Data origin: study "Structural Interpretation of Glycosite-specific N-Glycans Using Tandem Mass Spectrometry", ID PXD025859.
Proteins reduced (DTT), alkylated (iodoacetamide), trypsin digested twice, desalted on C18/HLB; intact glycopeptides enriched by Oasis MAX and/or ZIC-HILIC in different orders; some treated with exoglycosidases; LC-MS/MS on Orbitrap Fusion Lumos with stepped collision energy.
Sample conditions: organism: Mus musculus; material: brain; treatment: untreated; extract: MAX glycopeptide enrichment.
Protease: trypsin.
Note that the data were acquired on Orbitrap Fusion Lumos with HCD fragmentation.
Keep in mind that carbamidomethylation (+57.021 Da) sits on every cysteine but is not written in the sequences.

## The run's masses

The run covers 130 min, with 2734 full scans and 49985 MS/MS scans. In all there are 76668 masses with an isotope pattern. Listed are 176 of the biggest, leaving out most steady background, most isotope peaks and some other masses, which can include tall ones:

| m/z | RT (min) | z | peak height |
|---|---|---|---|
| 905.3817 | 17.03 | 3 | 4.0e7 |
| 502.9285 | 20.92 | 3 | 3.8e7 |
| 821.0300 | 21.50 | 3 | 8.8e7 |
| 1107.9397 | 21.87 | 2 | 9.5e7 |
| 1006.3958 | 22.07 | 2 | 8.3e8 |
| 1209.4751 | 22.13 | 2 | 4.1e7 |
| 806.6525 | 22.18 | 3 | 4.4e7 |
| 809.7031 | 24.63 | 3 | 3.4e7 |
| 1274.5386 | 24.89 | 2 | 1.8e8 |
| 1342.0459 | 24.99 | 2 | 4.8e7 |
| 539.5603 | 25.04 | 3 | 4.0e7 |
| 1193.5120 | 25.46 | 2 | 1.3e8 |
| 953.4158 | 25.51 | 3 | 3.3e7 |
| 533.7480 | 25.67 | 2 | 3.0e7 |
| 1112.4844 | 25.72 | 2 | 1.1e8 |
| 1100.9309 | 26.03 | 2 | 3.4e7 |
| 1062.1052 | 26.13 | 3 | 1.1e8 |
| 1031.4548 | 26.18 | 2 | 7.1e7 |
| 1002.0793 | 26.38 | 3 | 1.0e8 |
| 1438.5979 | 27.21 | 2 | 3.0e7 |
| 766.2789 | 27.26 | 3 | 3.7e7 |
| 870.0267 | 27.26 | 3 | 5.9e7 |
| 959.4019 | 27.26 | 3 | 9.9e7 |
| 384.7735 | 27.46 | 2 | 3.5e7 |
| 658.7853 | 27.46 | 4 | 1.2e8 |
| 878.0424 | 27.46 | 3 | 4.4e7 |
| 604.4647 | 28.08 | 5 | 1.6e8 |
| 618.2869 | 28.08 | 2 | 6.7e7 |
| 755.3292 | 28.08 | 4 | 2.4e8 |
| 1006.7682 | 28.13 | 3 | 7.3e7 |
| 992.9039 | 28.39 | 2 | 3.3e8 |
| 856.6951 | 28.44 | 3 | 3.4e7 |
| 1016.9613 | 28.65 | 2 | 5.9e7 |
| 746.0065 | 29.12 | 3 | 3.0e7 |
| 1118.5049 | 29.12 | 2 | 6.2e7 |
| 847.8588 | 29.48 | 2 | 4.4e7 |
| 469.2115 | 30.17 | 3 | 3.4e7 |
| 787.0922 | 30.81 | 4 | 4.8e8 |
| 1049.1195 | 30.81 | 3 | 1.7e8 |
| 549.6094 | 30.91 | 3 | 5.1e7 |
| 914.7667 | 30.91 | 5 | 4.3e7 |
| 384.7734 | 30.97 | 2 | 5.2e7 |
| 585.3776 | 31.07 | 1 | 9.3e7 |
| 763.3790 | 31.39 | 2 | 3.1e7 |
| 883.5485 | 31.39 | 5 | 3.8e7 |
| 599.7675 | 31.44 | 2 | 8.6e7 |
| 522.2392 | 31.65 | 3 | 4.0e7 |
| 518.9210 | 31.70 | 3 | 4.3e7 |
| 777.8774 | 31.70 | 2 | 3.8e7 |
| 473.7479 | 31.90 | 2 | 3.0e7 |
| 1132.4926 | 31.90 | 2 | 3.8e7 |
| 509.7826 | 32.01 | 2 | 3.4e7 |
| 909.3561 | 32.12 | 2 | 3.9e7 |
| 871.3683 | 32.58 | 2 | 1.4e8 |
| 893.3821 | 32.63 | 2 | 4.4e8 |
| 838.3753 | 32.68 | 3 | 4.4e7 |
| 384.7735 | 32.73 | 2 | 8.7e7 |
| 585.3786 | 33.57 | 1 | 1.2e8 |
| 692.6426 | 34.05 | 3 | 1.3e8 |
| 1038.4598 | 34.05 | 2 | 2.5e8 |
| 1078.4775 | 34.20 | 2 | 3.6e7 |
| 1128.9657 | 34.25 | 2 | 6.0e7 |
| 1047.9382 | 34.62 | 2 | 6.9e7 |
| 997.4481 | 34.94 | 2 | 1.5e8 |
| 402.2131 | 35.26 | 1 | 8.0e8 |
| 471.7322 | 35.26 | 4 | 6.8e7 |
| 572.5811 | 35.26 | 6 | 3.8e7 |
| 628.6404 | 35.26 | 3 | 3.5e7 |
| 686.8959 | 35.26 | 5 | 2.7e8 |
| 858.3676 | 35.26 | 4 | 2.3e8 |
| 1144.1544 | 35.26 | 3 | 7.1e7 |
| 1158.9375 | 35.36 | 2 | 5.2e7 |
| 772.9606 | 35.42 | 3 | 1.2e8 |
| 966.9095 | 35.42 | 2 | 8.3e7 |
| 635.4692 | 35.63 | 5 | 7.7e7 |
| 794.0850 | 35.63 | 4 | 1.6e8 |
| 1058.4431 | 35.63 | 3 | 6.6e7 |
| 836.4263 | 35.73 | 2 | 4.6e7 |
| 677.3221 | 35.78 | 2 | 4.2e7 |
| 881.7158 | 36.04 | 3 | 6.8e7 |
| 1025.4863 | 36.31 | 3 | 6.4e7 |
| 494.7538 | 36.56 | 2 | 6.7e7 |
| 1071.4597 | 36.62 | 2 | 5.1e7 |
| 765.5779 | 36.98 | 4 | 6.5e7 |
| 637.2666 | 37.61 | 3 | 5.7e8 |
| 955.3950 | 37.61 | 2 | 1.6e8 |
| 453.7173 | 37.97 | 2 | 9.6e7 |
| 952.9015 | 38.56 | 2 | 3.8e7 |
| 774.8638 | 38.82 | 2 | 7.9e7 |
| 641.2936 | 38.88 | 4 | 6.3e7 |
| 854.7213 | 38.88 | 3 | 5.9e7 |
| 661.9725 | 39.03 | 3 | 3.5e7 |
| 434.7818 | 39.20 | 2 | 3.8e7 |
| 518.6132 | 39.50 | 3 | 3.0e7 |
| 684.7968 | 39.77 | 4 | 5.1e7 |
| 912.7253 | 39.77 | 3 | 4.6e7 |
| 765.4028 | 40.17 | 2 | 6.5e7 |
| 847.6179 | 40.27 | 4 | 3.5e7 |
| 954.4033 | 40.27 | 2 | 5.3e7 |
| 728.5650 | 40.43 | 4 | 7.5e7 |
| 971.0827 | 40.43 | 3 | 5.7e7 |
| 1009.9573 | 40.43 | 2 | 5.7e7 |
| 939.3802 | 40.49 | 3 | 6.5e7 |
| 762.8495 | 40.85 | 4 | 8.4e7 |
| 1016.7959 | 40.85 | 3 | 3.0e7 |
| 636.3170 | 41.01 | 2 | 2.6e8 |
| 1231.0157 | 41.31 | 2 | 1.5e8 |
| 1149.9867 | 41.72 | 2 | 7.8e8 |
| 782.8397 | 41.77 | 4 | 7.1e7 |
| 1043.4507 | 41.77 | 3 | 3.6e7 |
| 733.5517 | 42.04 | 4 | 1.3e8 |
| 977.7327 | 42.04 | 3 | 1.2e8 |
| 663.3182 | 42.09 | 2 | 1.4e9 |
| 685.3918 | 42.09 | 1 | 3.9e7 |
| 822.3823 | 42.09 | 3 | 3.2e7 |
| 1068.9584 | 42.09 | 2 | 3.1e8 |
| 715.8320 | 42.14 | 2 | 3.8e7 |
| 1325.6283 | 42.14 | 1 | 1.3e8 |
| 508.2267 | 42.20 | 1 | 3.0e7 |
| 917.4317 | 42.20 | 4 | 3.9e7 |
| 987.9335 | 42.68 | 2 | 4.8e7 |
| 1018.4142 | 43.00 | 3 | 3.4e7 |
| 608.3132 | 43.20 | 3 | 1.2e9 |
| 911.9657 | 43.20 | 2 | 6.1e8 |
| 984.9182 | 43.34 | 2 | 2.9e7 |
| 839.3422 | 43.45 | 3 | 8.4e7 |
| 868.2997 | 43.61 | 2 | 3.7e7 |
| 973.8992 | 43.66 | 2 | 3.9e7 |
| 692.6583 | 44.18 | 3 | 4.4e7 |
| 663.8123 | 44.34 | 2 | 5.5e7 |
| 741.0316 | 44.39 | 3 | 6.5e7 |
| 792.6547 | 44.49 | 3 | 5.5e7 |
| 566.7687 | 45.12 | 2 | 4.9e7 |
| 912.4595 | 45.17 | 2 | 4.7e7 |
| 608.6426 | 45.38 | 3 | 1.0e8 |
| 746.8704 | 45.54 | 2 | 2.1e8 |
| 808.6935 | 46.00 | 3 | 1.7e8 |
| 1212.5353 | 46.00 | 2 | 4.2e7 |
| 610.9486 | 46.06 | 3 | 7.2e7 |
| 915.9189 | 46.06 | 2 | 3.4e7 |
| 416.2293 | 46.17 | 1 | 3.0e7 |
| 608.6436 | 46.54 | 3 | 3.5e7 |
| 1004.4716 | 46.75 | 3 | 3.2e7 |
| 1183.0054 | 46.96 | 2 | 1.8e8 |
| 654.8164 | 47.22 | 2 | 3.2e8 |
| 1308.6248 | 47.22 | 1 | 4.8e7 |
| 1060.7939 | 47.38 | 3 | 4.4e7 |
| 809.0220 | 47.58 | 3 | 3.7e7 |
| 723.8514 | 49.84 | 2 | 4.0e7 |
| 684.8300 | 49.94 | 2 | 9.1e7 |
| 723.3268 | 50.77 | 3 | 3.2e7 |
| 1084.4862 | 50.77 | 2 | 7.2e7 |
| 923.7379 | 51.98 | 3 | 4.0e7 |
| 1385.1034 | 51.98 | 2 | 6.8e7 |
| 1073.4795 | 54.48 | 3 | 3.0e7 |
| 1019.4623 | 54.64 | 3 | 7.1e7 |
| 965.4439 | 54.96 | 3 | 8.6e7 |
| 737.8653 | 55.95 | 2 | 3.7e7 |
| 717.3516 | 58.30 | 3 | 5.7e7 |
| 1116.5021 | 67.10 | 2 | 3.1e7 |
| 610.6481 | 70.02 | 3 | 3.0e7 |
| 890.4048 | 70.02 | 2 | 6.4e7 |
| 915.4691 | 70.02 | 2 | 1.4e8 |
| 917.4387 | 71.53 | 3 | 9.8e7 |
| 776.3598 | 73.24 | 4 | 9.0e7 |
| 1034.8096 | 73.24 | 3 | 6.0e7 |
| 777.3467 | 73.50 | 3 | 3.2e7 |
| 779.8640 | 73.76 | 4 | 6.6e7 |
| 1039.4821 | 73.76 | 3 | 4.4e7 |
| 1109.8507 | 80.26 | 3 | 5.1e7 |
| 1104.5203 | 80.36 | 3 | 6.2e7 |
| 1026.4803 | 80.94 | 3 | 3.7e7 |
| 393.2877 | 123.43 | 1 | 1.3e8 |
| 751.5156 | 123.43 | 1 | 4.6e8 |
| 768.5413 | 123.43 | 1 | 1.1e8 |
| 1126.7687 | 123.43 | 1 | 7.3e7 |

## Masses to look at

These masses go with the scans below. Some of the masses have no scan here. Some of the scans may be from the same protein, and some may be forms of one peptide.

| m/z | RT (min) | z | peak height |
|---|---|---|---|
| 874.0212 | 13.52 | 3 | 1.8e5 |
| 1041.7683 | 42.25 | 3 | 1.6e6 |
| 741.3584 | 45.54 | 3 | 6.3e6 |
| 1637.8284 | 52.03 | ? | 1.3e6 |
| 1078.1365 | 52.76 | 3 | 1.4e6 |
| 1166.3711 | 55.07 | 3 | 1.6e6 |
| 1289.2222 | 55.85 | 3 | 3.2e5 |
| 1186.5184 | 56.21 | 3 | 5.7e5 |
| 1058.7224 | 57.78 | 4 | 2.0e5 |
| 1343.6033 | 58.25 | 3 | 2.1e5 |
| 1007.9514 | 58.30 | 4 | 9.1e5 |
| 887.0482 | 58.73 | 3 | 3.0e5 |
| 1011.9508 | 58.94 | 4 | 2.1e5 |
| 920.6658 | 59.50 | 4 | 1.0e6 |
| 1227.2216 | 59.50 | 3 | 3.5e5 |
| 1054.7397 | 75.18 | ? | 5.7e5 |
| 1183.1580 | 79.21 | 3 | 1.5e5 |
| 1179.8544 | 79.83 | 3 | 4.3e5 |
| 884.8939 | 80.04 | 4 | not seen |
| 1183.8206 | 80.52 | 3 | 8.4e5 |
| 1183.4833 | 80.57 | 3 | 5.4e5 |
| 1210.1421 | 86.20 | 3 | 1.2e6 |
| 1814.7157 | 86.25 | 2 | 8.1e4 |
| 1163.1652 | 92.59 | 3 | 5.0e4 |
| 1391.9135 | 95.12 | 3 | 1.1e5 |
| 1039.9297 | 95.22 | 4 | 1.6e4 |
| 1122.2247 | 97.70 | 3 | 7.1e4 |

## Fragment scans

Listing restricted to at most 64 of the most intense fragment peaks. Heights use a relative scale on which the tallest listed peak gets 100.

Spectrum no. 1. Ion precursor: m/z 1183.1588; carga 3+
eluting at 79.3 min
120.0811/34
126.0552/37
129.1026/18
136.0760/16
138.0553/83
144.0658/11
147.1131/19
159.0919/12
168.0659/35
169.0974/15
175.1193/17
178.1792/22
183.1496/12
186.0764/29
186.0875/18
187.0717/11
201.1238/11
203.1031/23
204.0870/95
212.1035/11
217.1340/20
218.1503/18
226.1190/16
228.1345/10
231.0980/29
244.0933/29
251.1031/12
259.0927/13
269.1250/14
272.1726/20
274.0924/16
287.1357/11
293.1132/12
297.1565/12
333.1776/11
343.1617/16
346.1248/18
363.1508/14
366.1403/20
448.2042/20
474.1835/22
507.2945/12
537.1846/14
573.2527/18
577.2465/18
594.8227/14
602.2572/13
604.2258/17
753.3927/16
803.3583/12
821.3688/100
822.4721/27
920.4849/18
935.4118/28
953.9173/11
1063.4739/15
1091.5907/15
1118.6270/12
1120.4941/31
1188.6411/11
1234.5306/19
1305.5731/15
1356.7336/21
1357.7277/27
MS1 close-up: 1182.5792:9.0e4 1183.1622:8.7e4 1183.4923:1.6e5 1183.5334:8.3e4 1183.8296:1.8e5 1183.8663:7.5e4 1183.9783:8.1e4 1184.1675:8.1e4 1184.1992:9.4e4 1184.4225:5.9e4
Possible sequences: {"GQTYATEWSDDESGNPFGGNEANGGANPFEDDAK": 0.90}
Explained peaks:
ion	m/z
y1	147.1131
y2	218.1503
y3	333.1776
y4	448.2042
y5	577.2465
y7	821.3688
y8	935.4118
y10	1063.4739
y11	1120.4941
y12	1234.5306
y13	1305.5731
y19(2+)	953.9173
b2	186.0875
b3	287.1357
y1-H2O	129.1026
y2-NH3	201.1238
b3-H2O	269.1250
internal-PFGGNE	602.2572
internal-PFEDD	604.2258
Imm-F	120.0811
Imm-Y	136.0760
Imm-W	159.0919

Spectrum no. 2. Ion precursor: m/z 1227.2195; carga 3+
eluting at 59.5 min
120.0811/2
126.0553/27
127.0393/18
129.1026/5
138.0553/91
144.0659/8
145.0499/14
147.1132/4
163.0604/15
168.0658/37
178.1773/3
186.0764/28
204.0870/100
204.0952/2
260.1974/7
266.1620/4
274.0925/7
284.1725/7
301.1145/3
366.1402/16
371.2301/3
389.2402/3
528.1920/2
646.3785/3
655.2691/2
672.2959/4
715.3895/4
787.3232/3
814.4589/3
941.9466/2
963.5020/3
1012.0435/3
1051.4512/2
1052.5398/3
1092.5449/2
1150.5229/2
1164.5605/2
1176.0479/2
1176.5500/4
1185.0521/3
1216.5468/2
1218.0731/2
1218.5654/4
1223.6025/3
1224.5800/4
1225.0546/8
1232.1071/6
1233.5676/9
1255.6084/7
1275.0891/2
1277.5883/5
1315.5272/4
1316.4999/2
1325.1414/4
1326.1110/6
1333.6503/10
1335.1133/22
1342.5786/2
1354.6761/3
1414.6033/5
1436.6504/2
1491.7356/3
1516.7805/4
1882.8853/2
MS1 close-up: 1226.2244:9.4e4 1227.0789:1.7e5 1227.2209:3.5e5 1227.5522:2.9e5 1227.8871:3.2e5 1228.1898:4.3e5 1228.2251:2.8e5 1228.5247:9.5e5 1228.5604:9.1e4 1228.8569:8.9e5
Possible sequences: {"FQNSSFHVNSETGTLVFNAVHK carrying about 1216 Da of N-glycan of unsettled composition": 0.90}
Explained peaks:
ion	m/z
y1	147.1132
y2	284.1725
y6	715.3895
y7	814.4589
y14	1516.7805
y1-H2O	129.1026
y2-H2O	266.1620
ox HexNAc fragment	138.0553
ox HexNAc fragment	144.0659
ox HexNAc-2H2O	168.0658
ox HexNAc-H2O	186.0764
ox HexNAc	204.0870
ox HexHexNAc	366.1402
ox Hex2HexNAc	528.1920
Y0(2+)	1232.1071
Y1(2+)	1333.6503
internal-GTLV	371.2301
Imm-F	120.0811

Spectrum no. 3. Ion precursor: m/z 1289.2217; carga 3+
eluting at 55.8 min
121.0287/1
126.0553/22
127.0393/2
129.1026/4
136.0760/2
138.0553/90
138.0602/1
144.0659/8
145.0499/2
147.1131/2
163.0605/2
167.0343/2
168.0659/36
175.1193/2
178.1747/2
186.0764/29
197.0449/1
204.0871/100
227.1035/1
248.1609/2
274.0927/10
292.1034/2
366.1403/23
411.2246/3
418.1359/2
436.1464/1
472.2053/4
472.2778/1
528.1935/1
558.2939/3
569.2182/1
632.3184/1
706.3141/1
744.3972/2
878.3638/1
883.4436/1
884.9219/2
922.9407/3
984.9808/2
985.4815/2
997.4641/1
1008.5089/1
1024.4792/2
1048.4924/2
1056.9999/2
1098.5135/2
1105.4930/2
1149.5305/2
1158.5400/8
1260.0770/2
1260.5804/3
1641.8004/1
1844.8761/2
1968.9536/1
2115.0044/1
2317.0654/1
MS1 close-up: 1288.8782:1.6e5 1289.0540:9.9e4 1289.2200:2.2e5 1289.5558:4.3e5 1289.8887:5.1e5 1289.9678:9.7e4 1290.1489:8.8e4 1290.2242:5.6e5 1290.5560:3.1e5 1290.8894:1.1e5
Possible sequences: {"TPASDPHGDNLTYSVFYTK carrying about 1753 Da of N-glycan of unsettled composition": 0.90}
Explained peaks:
ion	m/z
y1	147.1131
y2	248.1609
y3	411.2246
y4	558.2939
y6	744.3972
y8	1008.5089
y14	1641.8004
b5	472.2053
b7	706.3141
b9	878.3638
b11	1105.4930
y1-H2O	129.1026
y18-H2O(2+)	997.4641
ox HexNAc fragment	138.0553
ox HexNAc fragment	144.0659
ox HexNAc-2H2O	168.0659
ox HexNAc-H2O	186.0764
ox HexNAc	204.0871
ox HexHexNAc	366.1403
ox Hex2HexNAc	528.1935
Y0(2+)	1056.9999
Y1(2+)	1158.5400
Y2(2+)	1260.0770
Imm-Y	136.0760
Y2(2+)+i	1260.5804

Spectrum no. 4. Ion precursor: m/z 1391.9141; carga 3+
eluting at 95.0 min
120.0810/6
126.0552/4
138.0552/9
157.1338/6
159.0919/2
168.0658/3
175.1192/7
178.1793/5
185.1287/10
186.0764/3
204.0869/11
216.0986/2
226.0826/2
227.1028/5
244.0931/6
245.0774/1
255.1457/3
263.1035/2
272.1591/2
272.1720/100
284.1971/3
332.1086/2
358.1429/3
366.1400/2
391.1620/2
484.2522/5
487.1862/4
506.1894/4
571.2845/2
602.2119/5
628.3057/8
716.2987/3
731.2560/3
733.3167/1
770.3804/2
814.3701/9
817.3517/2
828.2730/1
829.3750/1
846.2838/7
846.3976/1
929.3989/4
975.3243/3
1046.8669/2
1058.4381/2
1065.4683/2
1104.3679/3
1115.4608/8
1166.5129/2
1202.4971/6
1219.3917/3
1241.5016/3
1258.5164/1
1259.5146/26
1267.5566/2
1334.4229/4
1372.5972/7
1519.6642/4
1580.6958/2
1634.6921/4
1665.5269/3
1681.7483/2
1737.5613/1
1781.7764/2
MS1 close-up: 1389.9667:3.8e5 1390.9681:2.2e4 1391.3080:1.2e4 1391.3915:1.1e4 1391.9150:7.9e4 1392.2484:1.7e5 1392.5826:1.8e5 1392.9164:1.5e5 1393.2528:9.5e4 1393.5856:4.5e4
Possible sequences: {"ALVPEM[Oxidation]EDEDEEDDSEDAINEFDFLGSGEDGEGSPDPR via the M+1 peak": 0.80, "ALVPEM[Oxidation]EDEDEEDDSEDAIN[Deamidated]EFDFLGSGEDGEGSPDPR": 0.05}
Explained peaks for the leading candidate:
ion	m/z
y1	175.1192
y2	272.1720
y4	484.2522
y5	571.2845
y6	628.3057
y8	814.3701
y9	929.3989
y10	1058.4381
y11	1115.4608
y12	1202.4971
y13	1259.5146
y14	1372.5972
y15	1519.6642
y16	1634.6921
y17	1781.7764
b2	185.1287
b3	284.1971
y2-NH3	255.1457
y13-H2O	1241.5016
a2	157.1338
internal-NE-CO	216.0986
internal-NE-H2O	226.0826
internal-PE	227.1028
internal-NE	244.0931
internal-ED	245.0774
internal-FD	263.1035
internal-DSE	332.1086
internal-NEF	391.1620
internal-NEFD	506.1894
Imm-F	120.0810

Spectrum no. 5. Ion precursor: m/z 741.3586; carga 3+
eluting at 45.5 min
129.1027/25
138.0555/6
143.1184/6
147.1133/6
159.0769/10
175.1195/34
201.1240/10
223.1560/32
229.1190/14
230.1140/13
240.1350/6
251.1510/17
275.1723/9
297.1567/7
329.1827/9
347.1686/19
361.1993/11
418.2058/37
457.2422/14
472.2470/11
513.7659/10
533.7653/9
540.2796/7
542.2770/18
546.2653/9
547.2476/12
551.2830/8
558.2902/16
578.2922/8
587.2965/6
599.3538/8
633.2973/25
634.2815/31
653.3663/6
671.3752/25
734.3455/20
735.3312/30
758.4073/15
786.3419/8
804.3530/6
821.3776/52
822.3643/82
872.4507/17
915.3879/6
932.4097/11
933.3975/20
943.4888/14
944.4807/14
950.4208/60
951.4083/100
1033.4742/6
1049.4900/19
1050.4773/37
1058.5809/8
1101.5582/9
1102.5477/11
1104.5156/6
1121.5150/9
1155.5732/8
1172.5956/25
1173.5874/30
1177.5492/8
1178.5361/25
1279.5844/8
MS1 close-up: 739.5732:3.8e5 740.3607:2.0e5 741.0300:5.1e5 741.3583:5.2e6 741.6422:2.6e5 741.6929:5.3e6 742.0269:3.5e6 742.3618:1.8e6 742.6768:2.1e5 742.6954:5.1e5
Possible sequences: {"KAEGATLSNATGAVESTSQ[Deamidated]AGDR": 0.70}
Explained peaks:
ion	m/z
y1	175.1195
y3	347.1686
y4	418.2058
y5	547.2476
y6	634.2815
y7	735.3312
y8	822.3643
y9	951.4083
y10	1050.4773
y11	1121.5150
y12	1178.5361
y13	1279.5844
b3	329.1827
b5	457.2422
b6	558.2902
b7	671.3752
b8	758.4073
b9	872.4507
b10	943.4888
b10(2+)	472.2470
b12	1101.5582
b12(2+)	551.2830
b13	1172.5956
y8-H2O	804.3530
y9-H2O	933.3975
b6-H2O	540.2796
b7-H2O	653.3663
b11-H2O(2+)	513.7659
b12-H2O(2+)	542.2770
b13-NH3	1155.5732
b13-NH3(2+)	578.2922
internal-TG	159.0769
internal-LS	201.1240
internal-VE	229.1190
internal-GAT	230.1140

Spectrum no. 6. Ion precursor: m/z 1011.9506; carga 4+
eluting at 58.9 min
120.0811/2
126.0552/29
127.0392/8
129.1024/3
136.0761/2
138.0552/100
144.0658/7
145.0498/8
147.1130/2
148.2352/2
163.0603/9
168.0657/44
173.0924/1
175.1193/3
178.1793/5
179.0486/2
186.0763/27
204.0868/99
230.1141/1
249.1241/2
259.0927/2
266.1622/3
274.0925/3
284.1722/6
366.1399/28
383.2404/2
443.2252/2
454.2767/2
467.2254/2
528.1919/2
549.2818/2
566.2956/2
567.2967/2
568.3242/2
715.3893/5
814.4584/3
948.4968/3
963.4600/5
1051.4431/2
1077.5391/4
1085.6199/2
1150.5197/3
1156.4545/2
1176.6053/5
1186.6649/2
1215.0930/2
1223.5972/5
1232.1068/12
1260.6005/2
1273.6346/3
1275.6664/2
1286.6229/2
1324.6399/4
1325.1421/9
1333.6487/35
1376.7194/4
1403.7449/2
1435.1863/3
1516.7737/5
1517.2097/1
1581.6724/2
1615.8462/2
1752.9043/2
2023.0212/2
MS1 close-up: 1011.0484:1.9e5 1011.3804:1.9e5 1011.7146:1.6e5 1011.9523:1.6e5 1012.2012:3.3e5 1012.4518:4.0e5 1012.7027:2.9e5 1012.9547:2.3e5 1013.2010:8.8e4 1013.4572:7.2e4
Possible sequences: {"FQN[Glycan:HexNAc3Hex6]SSFHVNSETGTLVFNAVHK": 0.90}
Explained peaks:
ion	m/z
y1	147.1130
y2	284.1722
y3	383.2404
y4	454.2767
y5	568.3242
y6	715.3893
y7	814.4584
y10	1085.6199
y11	1186.6649
y14	1516.7737
y15	1615.8462
y16	1752.9043
y1-H2O	129.1024
y2-H2O	266.1622
ox HexNAc fragment	138.0552
ox HexNAc fragment	144.0658
ox HexNAc-2H2O	168.0657
ox HexNAc-H2O	186.0763
ox HexNAc	204.0868
ox HexHexNAc	366.1399
ox Hex2HexNAc	528.1919
Y0(2+)	1232.1068
Y1(2+)	1333.6487
Y2(2+)	1435.1863
Imm-F	120.0811

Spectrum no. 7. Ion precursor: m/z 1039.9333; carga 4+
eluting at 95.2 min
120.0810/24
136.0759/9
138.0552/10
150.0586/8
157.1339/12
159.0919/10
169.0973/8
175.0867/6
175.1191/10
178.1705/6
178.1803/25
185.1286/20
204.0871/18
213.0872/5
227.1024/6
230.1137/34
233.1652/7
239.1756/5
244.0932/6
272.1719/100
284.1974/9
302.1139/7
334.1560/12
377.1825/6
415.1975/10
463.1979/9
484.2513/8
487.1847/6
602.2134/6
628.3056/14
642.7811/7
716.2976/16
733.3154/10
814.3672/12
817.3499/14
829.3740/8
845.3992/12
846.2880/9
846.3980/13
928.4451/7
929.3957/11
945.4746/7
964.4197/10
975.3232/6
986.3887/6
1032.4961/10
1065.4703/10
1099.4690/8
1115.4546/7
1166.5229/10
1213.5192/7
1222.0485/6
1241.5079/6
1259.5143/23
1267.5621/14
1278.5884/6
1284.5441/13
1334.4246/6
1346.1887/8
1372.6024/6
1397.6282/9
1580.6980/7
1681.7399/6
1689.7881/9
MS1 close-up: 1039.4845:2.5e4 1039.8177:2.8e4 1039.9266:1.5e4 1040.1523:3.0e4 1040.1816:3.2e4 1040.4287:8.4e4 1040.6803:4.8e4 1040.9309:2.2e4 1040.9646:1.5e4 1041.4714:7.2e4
Possible sequences: {"ALVPEMEDEDEEDDSEDAINEFDFLGSGEDGEGSPDPR": 0.90}
Explained peaks:
ion	m/z
y1	175.1191
y2	272.1719
y4	484.2513
y6	628.3056
y8	814.3672
y9	929.3957
y11	1115.4546
y13	1259.5143
y14	1372.6024
b2	185.1286
b3	284.1974
y13-H2O	1241.5079
a2	157.1339
internal-GEG	244.0932
internal-PEME	487.1847
internal-PEMED	602.2134
Imm-F	120.0810

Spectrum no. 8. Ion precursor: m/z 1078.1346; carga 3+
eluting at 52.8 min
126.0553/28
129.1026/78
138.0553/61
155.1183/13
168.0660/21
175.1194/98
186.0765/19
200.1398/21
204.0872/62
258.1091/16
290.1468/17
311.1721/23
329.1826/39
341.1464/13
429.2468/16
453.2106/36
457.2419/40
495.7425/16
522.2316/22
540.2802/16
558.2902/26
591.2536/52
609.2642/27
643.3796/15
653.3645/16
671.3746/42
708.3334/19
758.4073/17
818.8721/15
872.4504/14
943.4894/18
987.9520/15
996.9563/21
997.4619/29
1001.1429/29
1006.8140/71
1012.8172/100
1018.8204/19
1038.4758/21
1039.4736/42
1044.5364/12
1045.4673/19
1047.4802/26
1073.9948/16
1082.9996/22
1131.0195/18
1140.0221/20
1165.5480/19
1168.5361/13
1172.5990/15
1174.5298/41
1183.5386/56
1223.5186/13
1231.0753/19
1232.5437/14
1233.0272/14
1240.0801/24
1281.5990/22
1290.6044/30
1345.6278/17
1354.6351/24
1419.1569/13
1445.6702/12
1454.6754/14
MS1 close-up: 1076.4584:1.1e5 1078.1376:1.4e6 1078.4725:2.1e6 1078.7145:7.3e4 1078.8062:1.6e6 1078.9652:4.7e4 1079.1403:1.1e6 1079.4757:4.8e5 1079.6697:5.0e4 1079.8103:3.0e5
Possible sequences: {"KAEGATLSNATGAVESTSQAGDRGS[Phospho]VSS[Phospho]YDR": 0.45, "KAEGATLSNATGAVESTS[Phospho]QAGDRGSVSS[Phospho]YDR": 0.20, "KAEGATLSNATGAVES[Phospho]TSQAGDRGSVSS[Phospho]YDR": 0.20, "KAEGATLSNATGAVEST[Phospho]SQAGDRGSVSS[Phospho]YDR": 0.10}
Explained peaks for the leading candidate:
ion	m/z
y1	175.1194
y2	290.1468
y3	453.2106
b2	200.1398
b3	329.1826
b5	457.2419
b6	558.2902
b7	671.3746
b8	758.4073
b9	872.4504
b10	943.4894
b11	1044.5364
b13	1172.5990
y4-H3PO4	522.2316
y5-H3PO4	609.2642
y6-H3PO4	708.3334
b3-H2O	311.1721
b6-H2O	540.2802
b7-H2O	653.3645
a5	429.2468
a7	643.3796
prec-H3PO4(3+)	1045.4673
internal-AEG	258.1091

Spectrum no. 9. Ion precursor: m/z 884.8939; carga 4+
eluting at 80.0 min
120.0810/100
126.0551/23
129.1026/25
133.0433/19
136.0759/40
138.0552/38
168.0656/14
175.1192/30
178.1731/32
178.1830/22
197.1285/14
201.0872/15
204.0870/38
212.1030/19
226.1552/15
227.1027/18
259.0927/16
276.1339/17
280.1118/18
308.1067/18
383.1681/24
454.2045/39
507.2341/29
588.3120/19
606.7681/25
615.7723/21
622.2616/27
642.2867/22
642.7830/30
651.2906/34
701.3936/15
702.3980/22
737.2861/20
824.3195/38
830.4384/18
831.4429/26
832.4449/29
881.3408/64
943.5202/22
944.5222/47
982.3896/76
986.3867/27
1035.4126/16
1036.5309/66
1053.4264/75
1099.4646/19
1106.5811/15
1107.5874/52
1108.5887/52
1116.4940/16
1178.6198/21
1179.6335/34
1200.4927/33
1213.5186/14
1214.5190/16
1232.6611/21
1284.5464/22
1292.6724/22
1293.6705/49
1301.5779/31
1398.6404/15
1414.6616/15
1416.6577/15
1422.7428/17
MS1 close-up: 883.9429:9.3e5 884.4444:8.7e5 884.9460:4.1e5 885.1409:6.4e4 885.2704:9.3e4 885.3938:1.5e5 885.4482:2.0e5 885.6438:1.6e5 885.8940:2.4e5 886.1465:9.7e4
Possible sequences: {"QTFTGHESDINAICFFPKGN[Deamidated]AFATGSDDATCR": 0.75, "QTFTGHESDINAICFFPKGNAFATGSDDATCR via the M+1 peak": 0.15}
Explained peaks for the leading candidate:
ion	m/z
y1	175.1192
y4	507.2341
y5	622.2616
y6	737.2861
y7	824.3195
y8	881.3408
y9	982.3896
y10	1053.4264
y11	1200.4927
b10	1116.4940
b11(2+)	615.7723
b12	1301.5779
b12(2+)	651.2906
b13	1414.6616
y10-H2O	1035.4126
b2-H2O	212.1030
b9-NH3	986.3867
b10-NH3	1099.4646
b11-NH3	1213.5186
b11-H2O(2+)	606.7681
b12-NH3	1284.5464
b12-H2O(2+)	642.2867
b12-NH3(2+)	642.7830
internal-PK	226.1552
internal-CF-CO	280.1118
internal-CF	308.1067
Imm-F	120.0810
Imm-C(cam)	133.0433
b11-NH3+i	1214.5190

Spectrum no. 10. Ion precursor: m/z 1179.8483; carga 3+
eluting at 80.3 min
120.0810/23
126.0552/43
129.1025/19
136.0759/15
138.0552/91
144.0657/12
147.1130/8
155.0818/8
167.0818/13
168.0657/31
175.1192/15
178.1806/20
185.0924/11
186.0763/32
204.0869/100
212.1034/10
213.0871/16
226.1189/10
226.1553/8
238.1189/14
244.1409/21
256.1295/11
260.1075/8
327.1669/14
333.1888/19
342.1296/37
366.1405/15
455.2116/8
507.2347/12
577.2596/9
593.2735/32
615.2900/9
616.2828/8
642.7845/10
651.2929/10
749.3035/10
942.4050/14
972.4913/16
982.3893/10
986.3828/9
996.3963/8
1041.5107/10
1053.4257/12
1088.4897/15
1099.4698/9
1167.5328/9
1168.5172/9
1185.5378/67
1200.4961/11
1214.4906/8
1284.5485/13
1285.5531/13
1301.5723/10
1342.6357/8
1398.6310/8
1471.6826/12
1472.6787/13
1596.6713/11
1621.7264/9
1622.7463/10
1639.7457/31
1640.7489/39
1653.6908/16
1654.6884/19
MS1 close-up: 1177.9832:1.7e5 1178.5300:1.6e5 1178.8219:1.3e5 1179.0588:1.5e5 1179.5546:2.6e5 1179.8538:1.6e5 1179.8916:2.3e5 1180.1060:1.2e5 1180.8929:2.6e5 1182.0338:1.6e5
Possible sequences: {"QTFTGHESDINAICFFPKGN[Deamidated]AFATGSDDATCR via the M+1 peak": 0.25, "QTFTGHESDIN[Deamidated]AICFFPKGN[Deamidated]AFATGSDDATCR": 0.15}
Explained peaks for the leading candidate:
ion	m/z
y1	175.1192
y4	507.2347
y9	982.3893
y10	1053.4257
y11	1200.4961
b12	1301.5723
b12(2+)	651.2929
b2-H2O	212.1034
b2-NH3	213.0871
b9-NH3	986.3828
b10-NH3	1099.4698
b12-NH3	1284.5485
b12-NH3(2+)	642.7845
Imm-F	120.0810
b12-NH3+i	1285.5531

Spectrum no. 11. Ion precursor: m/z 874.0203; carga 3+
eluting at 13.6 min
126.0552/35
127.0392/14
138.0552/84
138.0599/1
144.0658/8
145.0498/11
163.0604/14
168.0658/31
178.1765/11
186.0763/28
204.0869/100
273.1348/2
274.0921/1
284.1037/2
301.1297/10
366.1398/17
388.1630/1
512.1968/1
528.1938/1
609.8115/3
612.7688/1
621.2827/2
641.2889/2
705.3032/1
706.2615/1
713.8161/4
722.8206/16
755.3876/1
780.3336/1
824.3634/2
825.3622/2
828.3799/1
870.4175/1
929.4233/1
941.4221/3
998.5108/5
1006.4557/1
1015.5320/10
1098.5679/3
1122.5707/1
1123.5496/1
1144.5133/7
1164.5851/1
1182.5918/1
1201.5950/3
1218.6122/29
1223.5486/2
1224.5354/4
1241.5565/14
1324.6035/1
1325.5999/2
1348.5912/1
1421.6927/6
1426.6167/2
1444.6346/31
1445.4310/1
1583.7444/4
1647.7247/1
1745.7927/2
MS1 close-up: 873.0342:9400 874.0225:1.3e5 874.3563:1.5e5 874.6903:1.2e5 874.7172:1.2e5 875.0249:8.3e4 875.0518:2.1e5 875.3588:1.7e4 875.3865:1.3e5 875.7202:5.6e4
Possible sequences: {"YHSQTYGNGSK, glycosylated (about 1378 Da of glycan, composition uncertain)": 0.90}
Explained peaks:
ion	m/z
y9	941.4221
b2	301.1297
b3	388.1630
b6	780.3336
a2	273.1348
ox HexNAc fragment	138.0552
ox HexNAc fragment	144.0658
ox HexNAc-2H2O	168.0658
ox HexNAc-H2O	186.0763
ox HexNAc	204.0869
ox HexHexNAc	366.1398
ox Hex2HexNAc	528.1938
Y0(2+)	621.2827
Y1(2+)	722.8206
Y2(2+)	824.3634
Y0	1241.5565
Y1	1444.6346
Y2	1647.7247

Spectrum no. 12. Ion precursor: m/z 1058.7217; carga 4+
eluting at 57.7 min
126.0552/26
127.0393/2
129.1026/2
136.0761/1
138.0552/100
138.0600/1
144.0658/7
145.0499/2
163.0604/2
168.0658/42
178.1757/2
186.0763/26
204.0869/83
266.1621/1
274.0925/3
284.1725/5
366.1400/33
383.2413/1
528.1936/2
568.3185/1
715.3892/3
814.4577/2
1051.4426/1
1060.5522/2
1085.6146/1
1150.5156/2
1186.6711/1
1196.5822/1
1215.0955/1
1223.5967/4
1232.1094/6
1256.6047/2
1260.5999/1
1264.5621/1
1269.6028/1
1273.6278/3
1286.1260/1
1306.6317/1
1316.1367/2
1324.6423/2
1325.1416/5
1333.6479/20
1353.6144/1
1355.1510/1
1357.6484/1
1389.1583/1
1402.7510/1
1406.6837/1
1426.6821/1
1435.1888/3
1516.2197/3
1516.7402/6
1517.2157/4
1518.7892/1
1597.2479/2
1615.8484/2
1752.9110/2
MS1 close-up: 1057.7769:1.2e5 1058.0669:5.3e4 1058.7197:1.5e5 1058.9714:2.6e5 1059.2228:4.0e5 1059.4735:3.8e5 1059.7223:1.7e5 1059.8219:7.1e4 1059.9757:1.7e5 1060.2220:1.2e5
Possible sequences: {"FQN[Glycan:HexNAc4Hex5Fuc1]SSFHVNSETGTLVFNAVHK": 0.90}
Explained peaks:
ion	m/z
y2	284.1725
y3	383.2413
y5	568.3185
y6	715.3892
y7	814.4577
y10	1085.6146
y11	1186.6711
y13	1402.7510
y15	1615.8484
y16	1752.9110
y1-H2O	129.1026
y2-H2O	266.1621
ox HexNAc fragment	138.0552
ox HexNAc fragment	144.0658
ox HexNAc-2H2O	168.0658
ox HexNAc-H2O	186.0763
ox HexNAc	204.0869
ox HexHexNAc	366.1400
ox Hex2HexNAc	528.1936
Y0(2+)	1232.1094
Y1(2+)	1333.6479
Y1+Fuc(2+)	1406.6837
Y2(2+)	1435.1888
Y3(2+)	1516.2197
Y4(2+)	1597.2479

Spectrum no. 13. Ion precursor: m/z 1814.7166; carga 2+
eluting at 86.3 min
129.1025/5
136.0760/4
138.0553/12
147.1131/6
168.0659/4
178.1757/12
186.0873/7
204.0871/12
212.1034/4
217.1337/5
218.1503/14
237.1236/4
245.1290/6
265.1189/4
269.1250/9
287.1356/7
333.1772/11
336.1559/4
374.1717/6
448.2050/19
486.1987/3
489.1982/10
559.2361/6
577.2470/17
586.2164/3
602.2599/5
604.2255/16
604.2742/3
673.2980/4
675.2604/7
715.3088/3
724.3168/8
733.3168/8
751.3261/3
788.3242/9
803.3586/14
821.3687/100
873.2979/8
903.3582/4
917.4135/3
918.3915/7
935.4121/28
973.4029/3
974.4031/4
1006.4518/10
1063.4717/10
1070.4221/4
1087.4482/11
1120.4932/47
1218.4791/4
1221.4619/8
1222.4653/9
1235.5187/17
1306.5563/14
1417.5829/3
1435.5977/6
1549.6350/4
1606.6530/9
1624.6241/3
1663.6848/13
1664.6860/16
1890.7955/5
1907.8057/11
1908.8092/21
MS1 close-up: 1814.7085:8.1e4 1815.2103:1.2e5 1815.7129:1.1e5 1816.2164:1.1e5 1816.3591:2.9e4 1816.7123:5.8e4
Compared with scan 1, the neutral mass is about 80.96 Da heavier. Recurring here: that scan's y2, y3, y4, y5, y7, y8, y10 and y11.
Possible sequences: {"GQTYATEWS[Phospho]DDESGNPFGGNEAN[Deamidated]GGANPFEDDAK": 0.90}
Explained peaks:
ion	m/z
y1	147.1131
y2	218.1503
y3	333.1772
y4	448.2050
y5	577.2470
y6	724.3168
y7	821.3687
y8	935.4121
y9	1006.4518
y10	1063.4717
y11	1120.4932
y12	1235.5187
y13	1306.5563
y14	1435.5977
y15	1549.6350
y16	1606.6530
y17	1663.6848
y19	1907.8057
b2	186.0873
b3	287.1356
b7	751.3261
y1-H2O	129.1025
y5-H2O	559.2361
y7-H2O	803.3586
y8-NH3	918.3915
y14-H2O	1417.5829
y19-NH3	1890.7955
b3-H2O	269.1250
b6-H2O	604.2742
b7-H2O	733.3168
internal-NP	212.1034
internal-PF-CO	217.1337
internal-TY-CO	237.1236
internal-PF	245.1290
internal-TY	265.1189
internal-TYA	336.1559
internal-PFE	374.1717
internal-PFED	489.1982
internal-PFGGNE	602.2599
internal-PFEDD	604.2255
internal-PFEDDA	675.2604
Imm-Y	136.0760
y17+i	1664.6860
y19+i	1908.8092

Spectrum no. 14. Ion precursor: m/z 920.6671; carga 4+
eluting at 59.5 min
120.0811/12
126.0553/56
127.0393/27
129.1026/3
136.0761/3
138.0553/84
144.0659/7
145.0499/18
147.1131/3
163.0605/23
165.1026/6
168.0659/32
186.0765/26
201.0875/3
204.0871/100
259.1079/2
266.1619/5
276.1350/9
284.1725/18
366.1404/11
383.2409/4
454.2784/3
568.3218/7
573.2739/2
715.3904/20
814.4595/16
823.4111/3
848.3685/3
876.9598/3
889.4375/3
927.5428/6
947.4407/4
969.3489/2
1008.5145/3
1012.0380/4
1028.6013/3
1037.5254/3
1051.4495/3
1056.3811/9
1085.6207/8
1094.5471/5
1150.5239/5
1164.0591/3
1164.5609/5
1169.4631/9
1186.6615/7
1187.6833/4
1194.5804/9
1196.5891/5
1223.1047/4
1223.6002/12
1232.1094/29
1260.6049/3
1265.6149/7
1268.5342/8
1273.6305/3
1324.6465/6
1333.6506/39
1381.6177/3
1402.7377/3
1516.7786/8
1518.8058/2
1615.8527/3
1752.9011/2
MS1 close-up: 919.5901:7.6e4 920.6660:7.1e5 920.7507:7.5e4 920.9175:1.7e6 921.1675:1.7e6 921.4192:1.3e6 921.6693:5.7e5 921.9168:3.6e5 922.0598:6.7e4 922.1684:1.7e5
Possible sequences: {"FQN[Glycan:HexNAc2Hex5]SSFHVNSETGTLVFNAVHK": 0.90}
Explained peaks:
ion	m/z
y1	147.1131
y2	284.1725
y3	383.2409
y4	454.2784
y5	568.3218
y6	715.3904
y7	814.4595
y8	927.5428
y9	1028.6013
y10	1085.6207
y11	1186.6615
y13	1402.7377
y14	1516.7786
y15	1615.8527
y16	1752.9011
y16(2+)	876.9598
y19(2+)	1037.5254
y20(2+)	1094.5471
b2	276.1350
b7	848.3685
b8	947.4407
y1-H2O	129.1026
y2-H2O	266.1619
b2-NH3	259.1079
ox HexNAc fragment	138.0553
ox HexNAc fragment	144.0659
ox HexNAc-2H2O	168.0659
ox HexNAc-H2O	186.0765
ox HexNAc	204.0871
ox HexHexNAc	366.1404
Y1(3+)	889.4375
Y0(2+)	1232.1094
Y1(2+)	1333.6506
Imm-F	120.0811

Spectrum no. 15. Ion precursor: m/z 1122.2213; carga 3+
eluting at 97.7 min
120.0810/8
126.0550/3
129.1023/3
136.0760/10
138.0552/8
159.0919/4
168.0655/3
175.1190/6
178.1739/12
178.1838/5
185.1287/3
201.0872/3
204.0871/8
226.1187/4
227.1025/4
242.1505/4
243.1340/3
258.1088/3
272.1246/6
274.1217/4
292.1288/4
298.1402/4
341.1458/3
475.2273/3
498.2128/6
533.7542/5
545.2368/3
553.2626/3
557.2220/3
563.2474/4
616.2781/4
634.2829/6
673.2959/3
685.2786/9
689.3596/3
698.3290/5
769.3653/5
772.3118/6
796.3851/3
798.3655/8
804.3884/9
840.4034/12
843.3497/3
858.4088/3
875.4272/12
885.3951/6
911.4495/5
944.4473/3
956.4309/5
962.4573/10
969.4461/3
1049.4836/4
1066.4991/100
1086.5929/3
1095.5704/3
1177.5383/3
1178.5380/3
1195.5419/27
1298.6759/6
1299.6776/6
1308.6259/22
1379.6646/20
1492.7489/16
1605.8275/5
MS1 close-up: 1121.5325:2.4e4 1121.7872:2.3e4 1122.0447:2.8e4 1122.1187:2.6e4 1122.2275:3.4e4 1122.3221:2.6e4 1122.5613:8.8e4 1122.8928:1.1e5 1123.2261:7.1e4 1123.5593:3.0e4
Possible sequences: {"EAAYQAGLASPENSEQLIIALEPEAASIYCR": 0.99}
Explained peaks:
ion	m/z
y1	175.1190
y3	498.2128
y5	698.3290
y6	769.3653
y7	840.4034
y8	969.4461
y9	1066.4991
y9(2+)	533.7542
y10	1195.5419
y11	1308.6259
y12	1379.6646
y13	1492.7489
y14	1605.8275
b2	201.0872
b3	272.1246
b5	563.2474
b6	634.2829
b8	804.3884
b9	875.4272
b10	962.4573
y10-H2O	1177.5383
b5-H2O	545.2368
b6-H2O	616.2781
b7-H2O	673.2959
b10-H2O	944.4473
internal-LA	185.1287
internal-PE	227.1025
internal-QL	242.1505
internal-LE	243.1340
internal-EQ	258.1088
internal-YQ	292.1288
internal-PEA	298.1402
internal-PEN	341.1458
internal-PENSE	557.2220
internal-PENSEQ	685.2786
Imm-Y	136.0760
y10-H2O+i	1178.5380

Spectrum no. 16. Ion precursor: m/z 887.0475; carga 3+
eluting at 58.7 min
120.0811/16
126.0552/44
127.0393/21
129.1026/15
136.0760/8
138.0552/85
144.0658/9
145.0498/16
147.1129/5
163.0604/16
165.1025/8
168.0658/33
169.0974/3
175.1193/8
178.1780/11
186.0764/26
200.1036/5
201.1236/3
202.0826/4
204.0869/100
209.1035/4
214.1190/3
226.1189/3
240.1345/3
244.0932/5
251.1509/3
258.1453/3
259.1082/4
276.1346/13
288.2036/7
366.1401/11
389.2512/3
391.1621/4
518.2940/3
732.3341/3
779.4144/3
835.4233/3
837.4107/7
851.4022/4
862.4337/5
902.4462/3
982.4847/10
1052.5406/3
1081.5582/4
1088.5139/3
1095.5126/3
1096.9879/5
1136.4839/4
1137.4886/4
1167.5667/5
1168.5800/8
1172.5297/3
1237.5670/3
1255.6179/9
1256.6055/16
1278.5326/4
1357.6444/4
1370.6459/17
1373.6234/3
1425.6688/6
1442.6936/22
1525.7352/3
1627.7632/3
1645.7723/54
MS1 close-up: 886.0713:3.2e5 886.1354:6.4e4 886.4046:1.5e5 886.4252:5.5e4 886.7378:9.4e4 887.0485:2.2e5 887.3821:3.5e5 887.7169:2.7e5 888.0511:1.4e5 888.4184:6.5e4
Possible sequences: {"FQDSSVFN[Glycan:HexNAc2Hex5]ETLR": 0.90}
Explained peaks:
ion	m/z
y1	175.1193
y2	288.2036
y3	389.2512
y4	518.2940
y9	1052.5406
y10	1167.5667
b2	276.1346
b3	391.1621
b2-NH3	259.1082
b10-H2O	1137.4886
ox HexNAc fragment	138.0552
ox HexNAc fragment	144.0658
ox HexNAc-2H2O	168.0658
ox HexNAc-H2O	186.0764
ox HexNAc	204.0869
ox HexHexNAc	366.1401
Y0	1442.6936
Y1	1645.7723
internal-QD	244.0932
Imm-F	120.0811

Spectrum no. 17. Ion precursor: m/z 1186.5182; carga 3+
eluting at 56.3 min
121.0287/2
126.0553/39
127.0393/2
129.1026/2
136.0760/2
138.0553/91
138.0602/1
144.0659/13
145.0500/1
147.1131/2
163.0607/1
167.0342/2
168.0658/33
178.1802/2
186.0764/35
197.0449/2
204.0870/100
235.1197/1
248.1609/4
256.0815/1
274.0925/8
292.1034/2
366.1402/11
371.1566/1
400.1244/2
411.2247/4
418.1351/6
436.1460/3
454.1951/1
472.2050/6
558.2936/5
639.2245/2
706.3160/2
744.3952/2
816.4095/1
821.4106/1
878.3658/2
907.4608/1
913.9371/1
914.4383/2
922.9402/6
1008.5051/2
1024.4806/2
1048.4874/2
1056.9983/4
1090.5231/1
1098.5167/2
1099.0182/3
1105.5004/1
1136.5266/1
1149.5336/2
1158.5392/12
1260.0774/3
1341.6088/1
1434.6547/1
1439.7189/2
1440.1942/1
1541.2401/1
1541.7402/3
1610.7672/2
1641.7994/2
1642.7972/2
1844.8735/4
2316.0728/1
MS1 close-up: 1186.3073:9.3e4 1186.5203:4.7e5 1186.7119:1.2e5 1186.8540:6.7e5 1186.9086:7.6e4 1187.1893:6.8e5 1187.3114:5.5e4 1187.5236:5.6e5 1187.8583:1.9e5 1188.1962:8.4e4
Possible sequences: {"TPASDPHGDNLTYSVFYTK with an N-glycan of about 1445 Da, composition not settled": 0.90}
Explained peaks:
ion	m/z
y1	147.1131
y2	248.1609
y3	411.2247
y4	558.2936
y6	744.3952
y7	907.4608
y8	1008.5051
y14	1641.7994
b5	472.2050
b7	706.3160
b9	878.3658
b11	1105.5004
y1-H2O	129.1026
b5-H2O	454.1951
ox HexNAc fragment	138.0553
ox HexNAc fragment	144.0659
ox HexNAc-2H2O	168.0658
ox HexNAc-H2O	186.0764
ox HexNAc	204.0870
ox HexHexNAc	366.1402
Y0(2+)	1056.9983
Y1(2+)	1158.5392
Y2(2+)	1260.0774
Y1	2316.0728
internal-PH	235.1197
internal-PASD	371.1566
Imm-Y	136.0760
y14+i	1642.7972

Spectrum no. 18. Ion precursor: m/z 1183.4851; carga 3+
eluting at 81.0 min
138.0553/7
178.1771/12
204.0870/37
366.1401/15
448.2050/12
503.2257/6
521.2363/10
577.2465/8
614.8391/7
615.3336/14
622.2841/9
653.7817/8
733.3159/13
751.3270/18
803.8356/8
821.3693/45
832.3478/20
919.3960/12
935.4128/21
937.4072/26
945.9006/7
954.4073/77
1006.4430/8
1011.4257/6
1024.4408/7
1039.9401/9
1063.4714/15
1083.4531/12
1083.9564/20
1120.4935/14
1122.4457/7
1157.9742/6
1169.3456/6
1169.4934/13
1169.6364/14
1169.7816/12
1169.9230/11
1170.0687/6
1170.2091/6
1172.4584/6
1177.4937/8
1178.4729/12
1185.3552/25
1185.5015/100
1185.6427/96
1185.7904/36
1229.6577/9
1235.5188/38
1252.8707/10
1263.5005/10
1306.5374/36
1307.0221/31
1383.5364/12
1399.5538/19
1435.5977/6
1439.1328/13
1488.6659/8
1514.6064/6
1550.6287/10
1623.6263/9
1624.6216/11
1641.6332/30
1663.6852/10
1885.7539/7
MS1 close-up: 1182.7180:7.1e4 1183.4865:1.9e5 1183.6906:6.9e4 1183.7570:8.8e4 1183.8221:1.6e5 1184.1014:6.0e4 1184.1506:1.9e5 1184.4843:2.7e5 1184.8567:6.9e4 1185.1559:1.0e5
Relative to scan 1, the neutral mass is about 0.98 Da heavier. Recurring here: that scan's y4, y5, y7, y8, y10 and y11. Shifted by that mass, divided by the ion's charge: scan 1's y12 to 1235.5188, y19(2+) to 954.4073.
Possible sequences: {"GQTYATEWSDDESGNPFGGNEAN[Deamidated]GGANPFEDDAK": 0.99}
Explained peaks:
ion	m/z
y4	448.2050
y5	577.2465
y7	821.3693
y8	935.4128
y9	1006.4430
y10	1063.4714
y11	1120.4935
y12	1235.5188
y13(2+)	653.7817
y14	1435.5977
y16(2+)	803.8356
y17	1663.6852
y17(2+)	832.3478
y19(2+)	954.4073
y20(2+)	1011.4257
y21(2+)	1039.9401
y22(2+)	1083.4531
y27(2+)	1399.5538
y29(2+)	1514.6064
b5	521.2363
b6	622.2841
b7	751.3270
b8	937.4072
b9	1024.4408
b12	1383.5364
b15	1641.6332
b17	1885.7539
y19-NH3(2+)	945.9006
b5-H2O	503.2257
b7-H2O	733.3159
b8-H2O	919.3960
b10-NH3	1122.4457
b15-H2O	1623.6263
y22(2+)+i	1083.9564
b15-H2O+i	1624.6216

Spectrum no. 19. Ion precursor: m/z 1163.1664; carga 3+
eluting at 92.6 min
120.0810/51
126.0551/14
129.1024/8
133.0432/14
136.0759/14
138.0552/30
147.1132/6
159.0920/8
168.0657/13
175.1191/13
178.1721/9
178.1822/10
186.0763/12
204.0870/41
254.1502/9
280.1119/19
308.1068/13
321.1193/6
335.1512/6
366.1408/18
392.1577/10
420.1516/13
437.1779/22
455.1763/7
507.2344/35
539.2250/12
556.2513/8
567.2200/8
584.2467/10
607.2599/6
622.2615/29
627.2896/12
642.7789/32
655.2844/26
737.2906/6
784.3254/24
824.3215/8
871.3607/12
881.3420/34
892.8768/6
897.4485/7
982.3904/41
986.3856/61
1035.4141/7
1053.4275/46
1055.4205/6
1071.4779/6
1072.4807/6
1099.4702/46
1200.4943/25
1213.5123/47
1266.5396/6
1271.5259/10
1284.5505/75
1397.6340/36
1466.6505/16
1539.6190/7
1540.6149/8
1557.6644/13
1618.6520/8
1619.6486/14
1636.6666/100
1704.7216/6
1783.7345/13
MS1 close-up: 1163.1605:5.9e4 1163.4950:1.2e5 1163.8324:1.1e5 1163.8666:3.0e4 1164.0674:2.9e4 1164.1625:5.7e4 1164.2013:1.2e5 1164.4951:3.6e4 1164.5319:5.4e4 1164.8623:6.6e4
Possible sequences: {"T[Phospho]FTGHESDINAICFFPKGNAFATGSDDATCR": 0.75, "TFT[Phospho]GHESDINAICFFPKGNAFATGSDDATCR": 0.10, "TFTGHES[Phospho]DINAICFFPKGNAFATGSDDATCR": 0.05}
Explained peaks for the leading candidate:
ion	m/z
y1	175.1191
y2	335.1512
y4	507.2344
y5	622.2615
y6	737.2906
y7	824.3215
y8	881.3420
y9	982.3904
y10	1053.4275
y11	1200.4943
y12	1271.5259
y10-H2O	1035.4141
b6-H3PO4	655.2844
internal-CFF	455.1763
Imm-F	120.0810
Imm-C(cam)	133.0432

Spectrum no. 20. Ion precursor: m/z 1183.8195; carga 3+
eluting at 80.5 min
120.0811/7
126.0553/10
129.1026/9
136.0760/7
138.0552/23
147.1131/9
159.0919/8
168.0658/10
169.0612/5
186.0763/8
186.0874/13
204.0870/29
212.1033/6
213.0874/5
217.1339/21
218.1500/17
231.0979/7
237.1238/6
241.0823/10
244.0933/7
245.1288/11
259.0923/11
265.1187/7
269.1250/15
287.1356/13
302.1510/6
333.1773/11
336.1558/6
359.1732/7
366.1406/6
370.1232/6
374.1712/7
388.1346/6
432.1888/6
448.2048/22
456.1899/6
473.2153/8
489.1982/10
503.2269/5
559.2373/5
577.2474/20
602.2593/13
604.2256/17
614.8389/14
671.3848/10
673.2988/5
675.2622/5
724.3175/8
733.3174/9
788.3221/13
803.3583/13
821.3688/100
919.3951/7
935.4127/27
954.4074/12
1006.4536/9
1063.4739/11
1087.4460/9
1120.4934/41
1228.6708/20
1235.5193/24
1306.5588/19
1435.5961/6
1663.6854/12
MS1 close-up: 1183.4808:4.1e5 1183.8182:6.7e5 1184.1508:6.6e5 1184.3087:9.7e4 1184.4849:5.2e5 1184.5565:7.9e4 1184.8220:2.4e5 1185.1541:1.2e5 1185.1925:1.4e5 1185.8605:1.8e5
Possible sequences: {"GQTYATEWSDDESGNPFGGNEAN[Deamidated]GGANPFEDDAK via the M+1 peak": 0.80, "GQTYATEWSDDESGN[Deamidated]PFGGNEAN[Deamidated]GGANPFEDDAK": 0.05}
Explained peaks for the leading candidate:
ion	m/z
y1	147.1131
y2	218.1500
y3	333.1773
y4	448.2048
y5	577.2474
y6	724.3175
y7	821.3688
y8	935.4127
y9	1006.4536
y10	1063.4739
y11	1120.4934
y12	1235.5193
y13	1306.5588
y14	1435.5961
y17	1663.6854
y19(2+)	954.4074
b2	186.0874
b3	287.1356
y1-H2O	129.1026
y5-H2O	559.2373
y7-H2O	803.3583
b2-NH3	169.0612
b3-H2O	269.1250
b4-H2O	432.1888
b5-H2O	503.2269
b7-H2O	733.3174
b8-H2O	919.3951
internal-NP	212.1033
internal-TE-H2O	213.0874
internal-PF-CO	217.1339
internal-TE	231.0979
internal-TY-CO	237.1238
internal-NE	244.0933
internal-PF	245.1288
internal-TY	265.1187
internal-PFG	302.1510
internal-TYA	336.1558
internal-NPF	359.1732
internal-PFE	374.1712
internal-PFGGN	473.2153
internal-PFED	489.1982
internal-PFGGNE	602.2593
internal-PFEDD	604.2256
internal-PFEDDA	675.2622
Imm-F	120.0811
Imm-Y	136.0760
Imm-W	159.0919

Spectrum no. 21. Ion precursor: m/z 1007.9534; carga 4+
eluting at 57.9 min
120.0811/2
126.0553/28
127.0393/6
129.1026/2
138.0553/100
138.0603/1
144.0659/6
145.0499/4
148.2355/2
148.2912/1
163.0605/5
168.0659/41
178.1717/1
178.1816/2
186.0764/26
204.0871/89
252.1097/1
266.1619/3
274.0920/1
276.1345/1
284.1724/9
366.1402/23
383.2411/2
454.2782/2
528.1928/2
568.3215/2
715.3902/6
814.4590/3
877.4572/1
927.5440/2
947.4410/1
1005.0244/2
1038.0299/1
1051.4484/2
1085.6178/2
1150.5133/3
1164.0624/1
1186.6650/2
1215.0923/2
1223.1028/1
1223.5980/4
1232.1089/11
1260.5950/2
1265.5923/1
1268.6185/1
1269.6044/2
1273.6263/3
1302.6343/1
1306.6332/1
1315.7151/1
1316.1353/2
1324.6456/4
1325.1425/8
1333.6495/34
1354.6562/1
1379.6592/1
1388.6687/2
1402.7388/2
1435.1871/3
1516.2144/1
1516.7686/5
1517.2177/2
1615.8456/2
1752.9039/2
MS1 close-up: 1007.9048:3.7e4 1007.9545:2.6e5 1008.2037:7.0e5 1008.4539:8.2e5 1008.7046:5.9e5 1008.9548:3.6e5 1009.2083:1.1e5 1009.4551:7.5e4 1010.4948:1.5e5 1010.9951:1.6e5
Possible sequences: {"FQNSSFHVNSETGTLVFNAVHK with an N-glycan of about 1566 Da, composition not settled": 0.90}
Explained peaks:
ion	m/z
y2	284.1724
y3	383.2411
y4	454.2782
y5	568.3215
y6	715.3902
y7	814.4590
y8	927.5440
y10	1085.6178
y11	1186.6650
y12	1315.7151
y13	1402.7388
y14	1516.7686
y15	1615.8456
y16	1752.9039
b2	276.1345
b8	947.4410
y1-H2O	129.1026
y2-H2O	266.1619
ox HexNAc fragment	138.0553
ox HexNAc fragment	144.0659
ox HexNAc-2H2O	168.0659
ox HexNAc-H2O	186.0764
ox HexNAc	204.0871
ox HexHexNAc	366.1402
ox Hex2HexNAc	528.1928
Y0(2+)	1232.1089
Y1(2+)	1333.6495
Y2(2+)	1435.1871
Y3(2+)	1516.2144
Imm-F	120.0811

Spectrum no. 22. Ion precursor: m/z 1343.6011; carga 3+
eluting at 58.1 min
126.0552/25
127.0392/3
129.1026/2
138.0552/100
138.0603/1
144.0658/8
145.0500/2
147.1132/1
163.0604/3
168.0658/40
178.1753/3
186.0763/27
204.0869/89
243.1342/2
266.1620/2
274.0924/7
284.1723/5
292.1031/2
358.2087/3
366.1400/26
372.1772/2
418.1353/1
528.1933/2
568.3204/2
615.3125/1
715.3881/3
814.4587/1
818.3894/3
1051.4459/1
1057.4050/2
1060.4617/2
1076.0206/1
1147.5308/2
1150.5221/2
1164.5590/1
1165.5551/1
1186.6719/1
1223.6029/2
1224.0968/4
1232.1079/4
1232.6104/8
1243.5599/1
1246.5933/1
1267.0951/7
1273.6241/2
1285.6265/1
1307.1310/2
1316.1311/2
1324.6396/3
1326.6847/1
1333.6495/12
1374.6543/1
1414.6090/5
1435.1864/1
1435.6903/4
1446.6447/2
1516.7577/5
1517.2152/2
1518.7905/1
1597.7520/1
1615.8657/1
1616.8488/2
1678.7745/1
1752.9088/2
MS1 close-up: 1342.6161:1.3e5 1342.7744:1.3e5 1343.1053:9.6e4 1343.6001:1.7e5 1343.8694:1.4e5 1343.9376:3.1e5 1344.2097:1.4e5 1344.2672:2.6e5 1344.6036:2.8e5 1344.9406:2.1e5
Possible sequences: {"FQNSSFHVNSETGTLVFNAVHK carrying about 1566 Da of N-glycan of unsettled composition": 0.90}
Explained peaks:
ion	m/z
y1	147.1132
y2	284.1723
y5	568.3204
y6	715.3881
y7	814.4587
y11	1186.6719
y16	1752.9088
y1-H2O	129.1026
y2-H2O	266.1620
ox HexNAc fragment	138.0552
ox HexNAc fragment	144.0658
ox HexNAc-2H2O	168.0658
ox HexNAc-H2O	186.0763
ox HexNAc	204.0869
ox HexHexNAc	366.1400
ox Hex2HexNAc	528.1933
Y0(2+)	1232.1079
Y1(2+)	1333.6495
Y2(2+)	1435.1864
Y0(2+)+i	1232.6104
Y2(2+)+i	1435.6903

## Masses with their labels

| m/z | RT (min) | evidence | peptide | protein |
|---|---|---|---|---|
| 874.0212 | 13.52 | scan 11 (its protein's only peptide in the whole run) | YHSQTYGNGSK with an N-glycan of about 1378 Da, composition not settled | Os9 (rests on one peptide) |
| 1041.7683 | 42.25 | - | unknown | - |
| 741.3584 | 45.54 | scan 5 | KAEGATLSNATGAVESTSQ[Deamidated]AGDR (uncertain) | Pacsin1, if the peptide is right |
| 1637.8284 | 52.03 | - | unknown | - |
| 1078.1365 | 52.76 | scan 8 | KAEGATLSNATGAVESTSQAGDRGS[Phospho]VSS[Phospho]YDR (site uncertain) | Pacsin1 |
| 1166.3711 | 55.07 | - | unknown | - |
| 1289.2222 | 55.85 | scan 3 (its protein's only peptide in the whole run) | TPASDPHGDNLTYSVFYTK plus an N-glycan near 1753 Da; its composition is open | Neo1 (rests on one peptide) |
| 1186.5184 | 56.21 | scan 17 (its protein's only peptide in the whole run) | TPASDPHGDNLTYSVFYTK plus an N-glycan near 1445 Da; its composition is open | Neo1 (rests on one peptide) |
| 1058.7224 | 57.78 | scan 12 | FQN[Glycan:HexNAc4Hex5Fuc1]SSFHVNSETGTLVFNAVHK | Jam3 |
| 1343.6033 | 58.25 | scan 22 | FQNSSFHVNSETGTLVFNAVHK carrying about 1566 Da of N-glycan of unsettled composition | Jam3 |
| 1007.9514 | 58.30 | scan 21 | FQNSSFHVNSETGTLVFNAVHK plus an N-glycan near 1566 Da; its composition is open | Jam3 |
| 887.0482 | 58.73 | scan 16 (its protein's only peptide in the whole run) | FQDSSVFN[Glycan:HexNAc2Hex5]ETLR | Mdga2 (rests on one peptide) |
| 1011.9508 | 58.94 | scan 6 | FQN[Glycan:HexNAc3Hex6]SSFHVNSETGTLVFNAVHK | Jam3 |
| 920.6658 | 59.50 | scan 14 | FQN[Glycan:HexNAc2Hex5]SSFHVNSETGTLVFNAVHK | Jam3 |
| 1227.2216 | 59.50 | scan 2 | FQNSSFHVNSETGTLVFNAVHK plus an N-glycan near 1216 Da; its composition is open | Jam3 |
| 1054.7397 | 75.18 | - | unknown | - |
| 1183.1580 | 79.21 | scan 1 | GQTYATEWSDDESGNPFGGNEANGGANPFEDDAK | Pacsin1 |
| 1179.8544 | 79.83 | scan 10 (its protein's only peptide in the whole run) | QTFTGHESDINAICFFPKGN[Deamidated]AFATGSDDATCR via the M+1 peak (only a guess) | Uncharacterized protein (Q5ZLB5), if the peptide is right (rests on one peptide) |
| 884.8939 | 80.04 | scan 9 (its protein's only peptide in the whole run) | QTFTGHESDINAICFFPKGN[Deamidated]AFATGSDDATCR (uncertain) | Uncharacterized protein (Q5ZLB5) (rests on one peptide) |
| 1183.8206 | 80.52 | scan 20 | GQTYATEWSDDESGNPFGGNEAN[Deamidated]GGANPFEDDAK via the M+1 peak (uncertain) | Pacsin1 |
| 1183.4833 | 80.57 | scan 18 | GQTYATEWSDDESGNPFGGNEAN[Deamidated]GGANPFEDDAK | Pacsin1 |
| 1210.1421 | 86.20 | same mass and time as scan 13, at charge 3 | GQTYATEWS[Phospho]DDESGNPFGGNEAN[Deamidated]GGANPFEDDAK | Pacsin1 |
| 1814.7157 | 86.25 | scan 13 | GQTYATEWS[Phospho]DDESGNPFGGNEAN[Deamidated]GGANPFEDDAK | Pacsin1 |
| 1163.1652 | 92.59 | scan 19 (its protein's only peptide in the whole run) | T[Phospho]FTGHESDINAICFFPKGNAFATGSDDATCR (site uncertain) | Uncharacterized protein (Q5ZLB5) (rests on one peptide) |
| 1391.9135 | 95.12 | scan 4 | ALVPEM[Oxidation]EDEDEEDDSEDAINEFDFLGSGEDGEGSPDPR via the M+1 peak (uncertain) | Strn4 |
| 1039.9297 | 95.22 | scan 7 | ALVPEMEDEDEEDDSEDAINEFDFLGSGEDGEGSPDPR | Strn4 |
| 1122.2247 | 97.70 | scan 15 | EAAYQAGLASPENSEQLIIALEPEAASIYCR | Hspa12a |

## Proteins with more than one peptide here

- Scans 1, 8, 13, 18 and 20: 2 peptides of Protein kinase C and casein kinase substrate in neurons protein 1 (Pacsin1, Q61644). These scans cover residues 319-383 of its 441 residues. Scan 5 may belong here too.
- Scans 9 and 19: 2 peptides of Uncharacterized protein (RCJMB04_6n13, Q5ZLB5, Gallus gallus). These scans cover residues 220-251 of its 340 residues. Scan 10 may belong here too.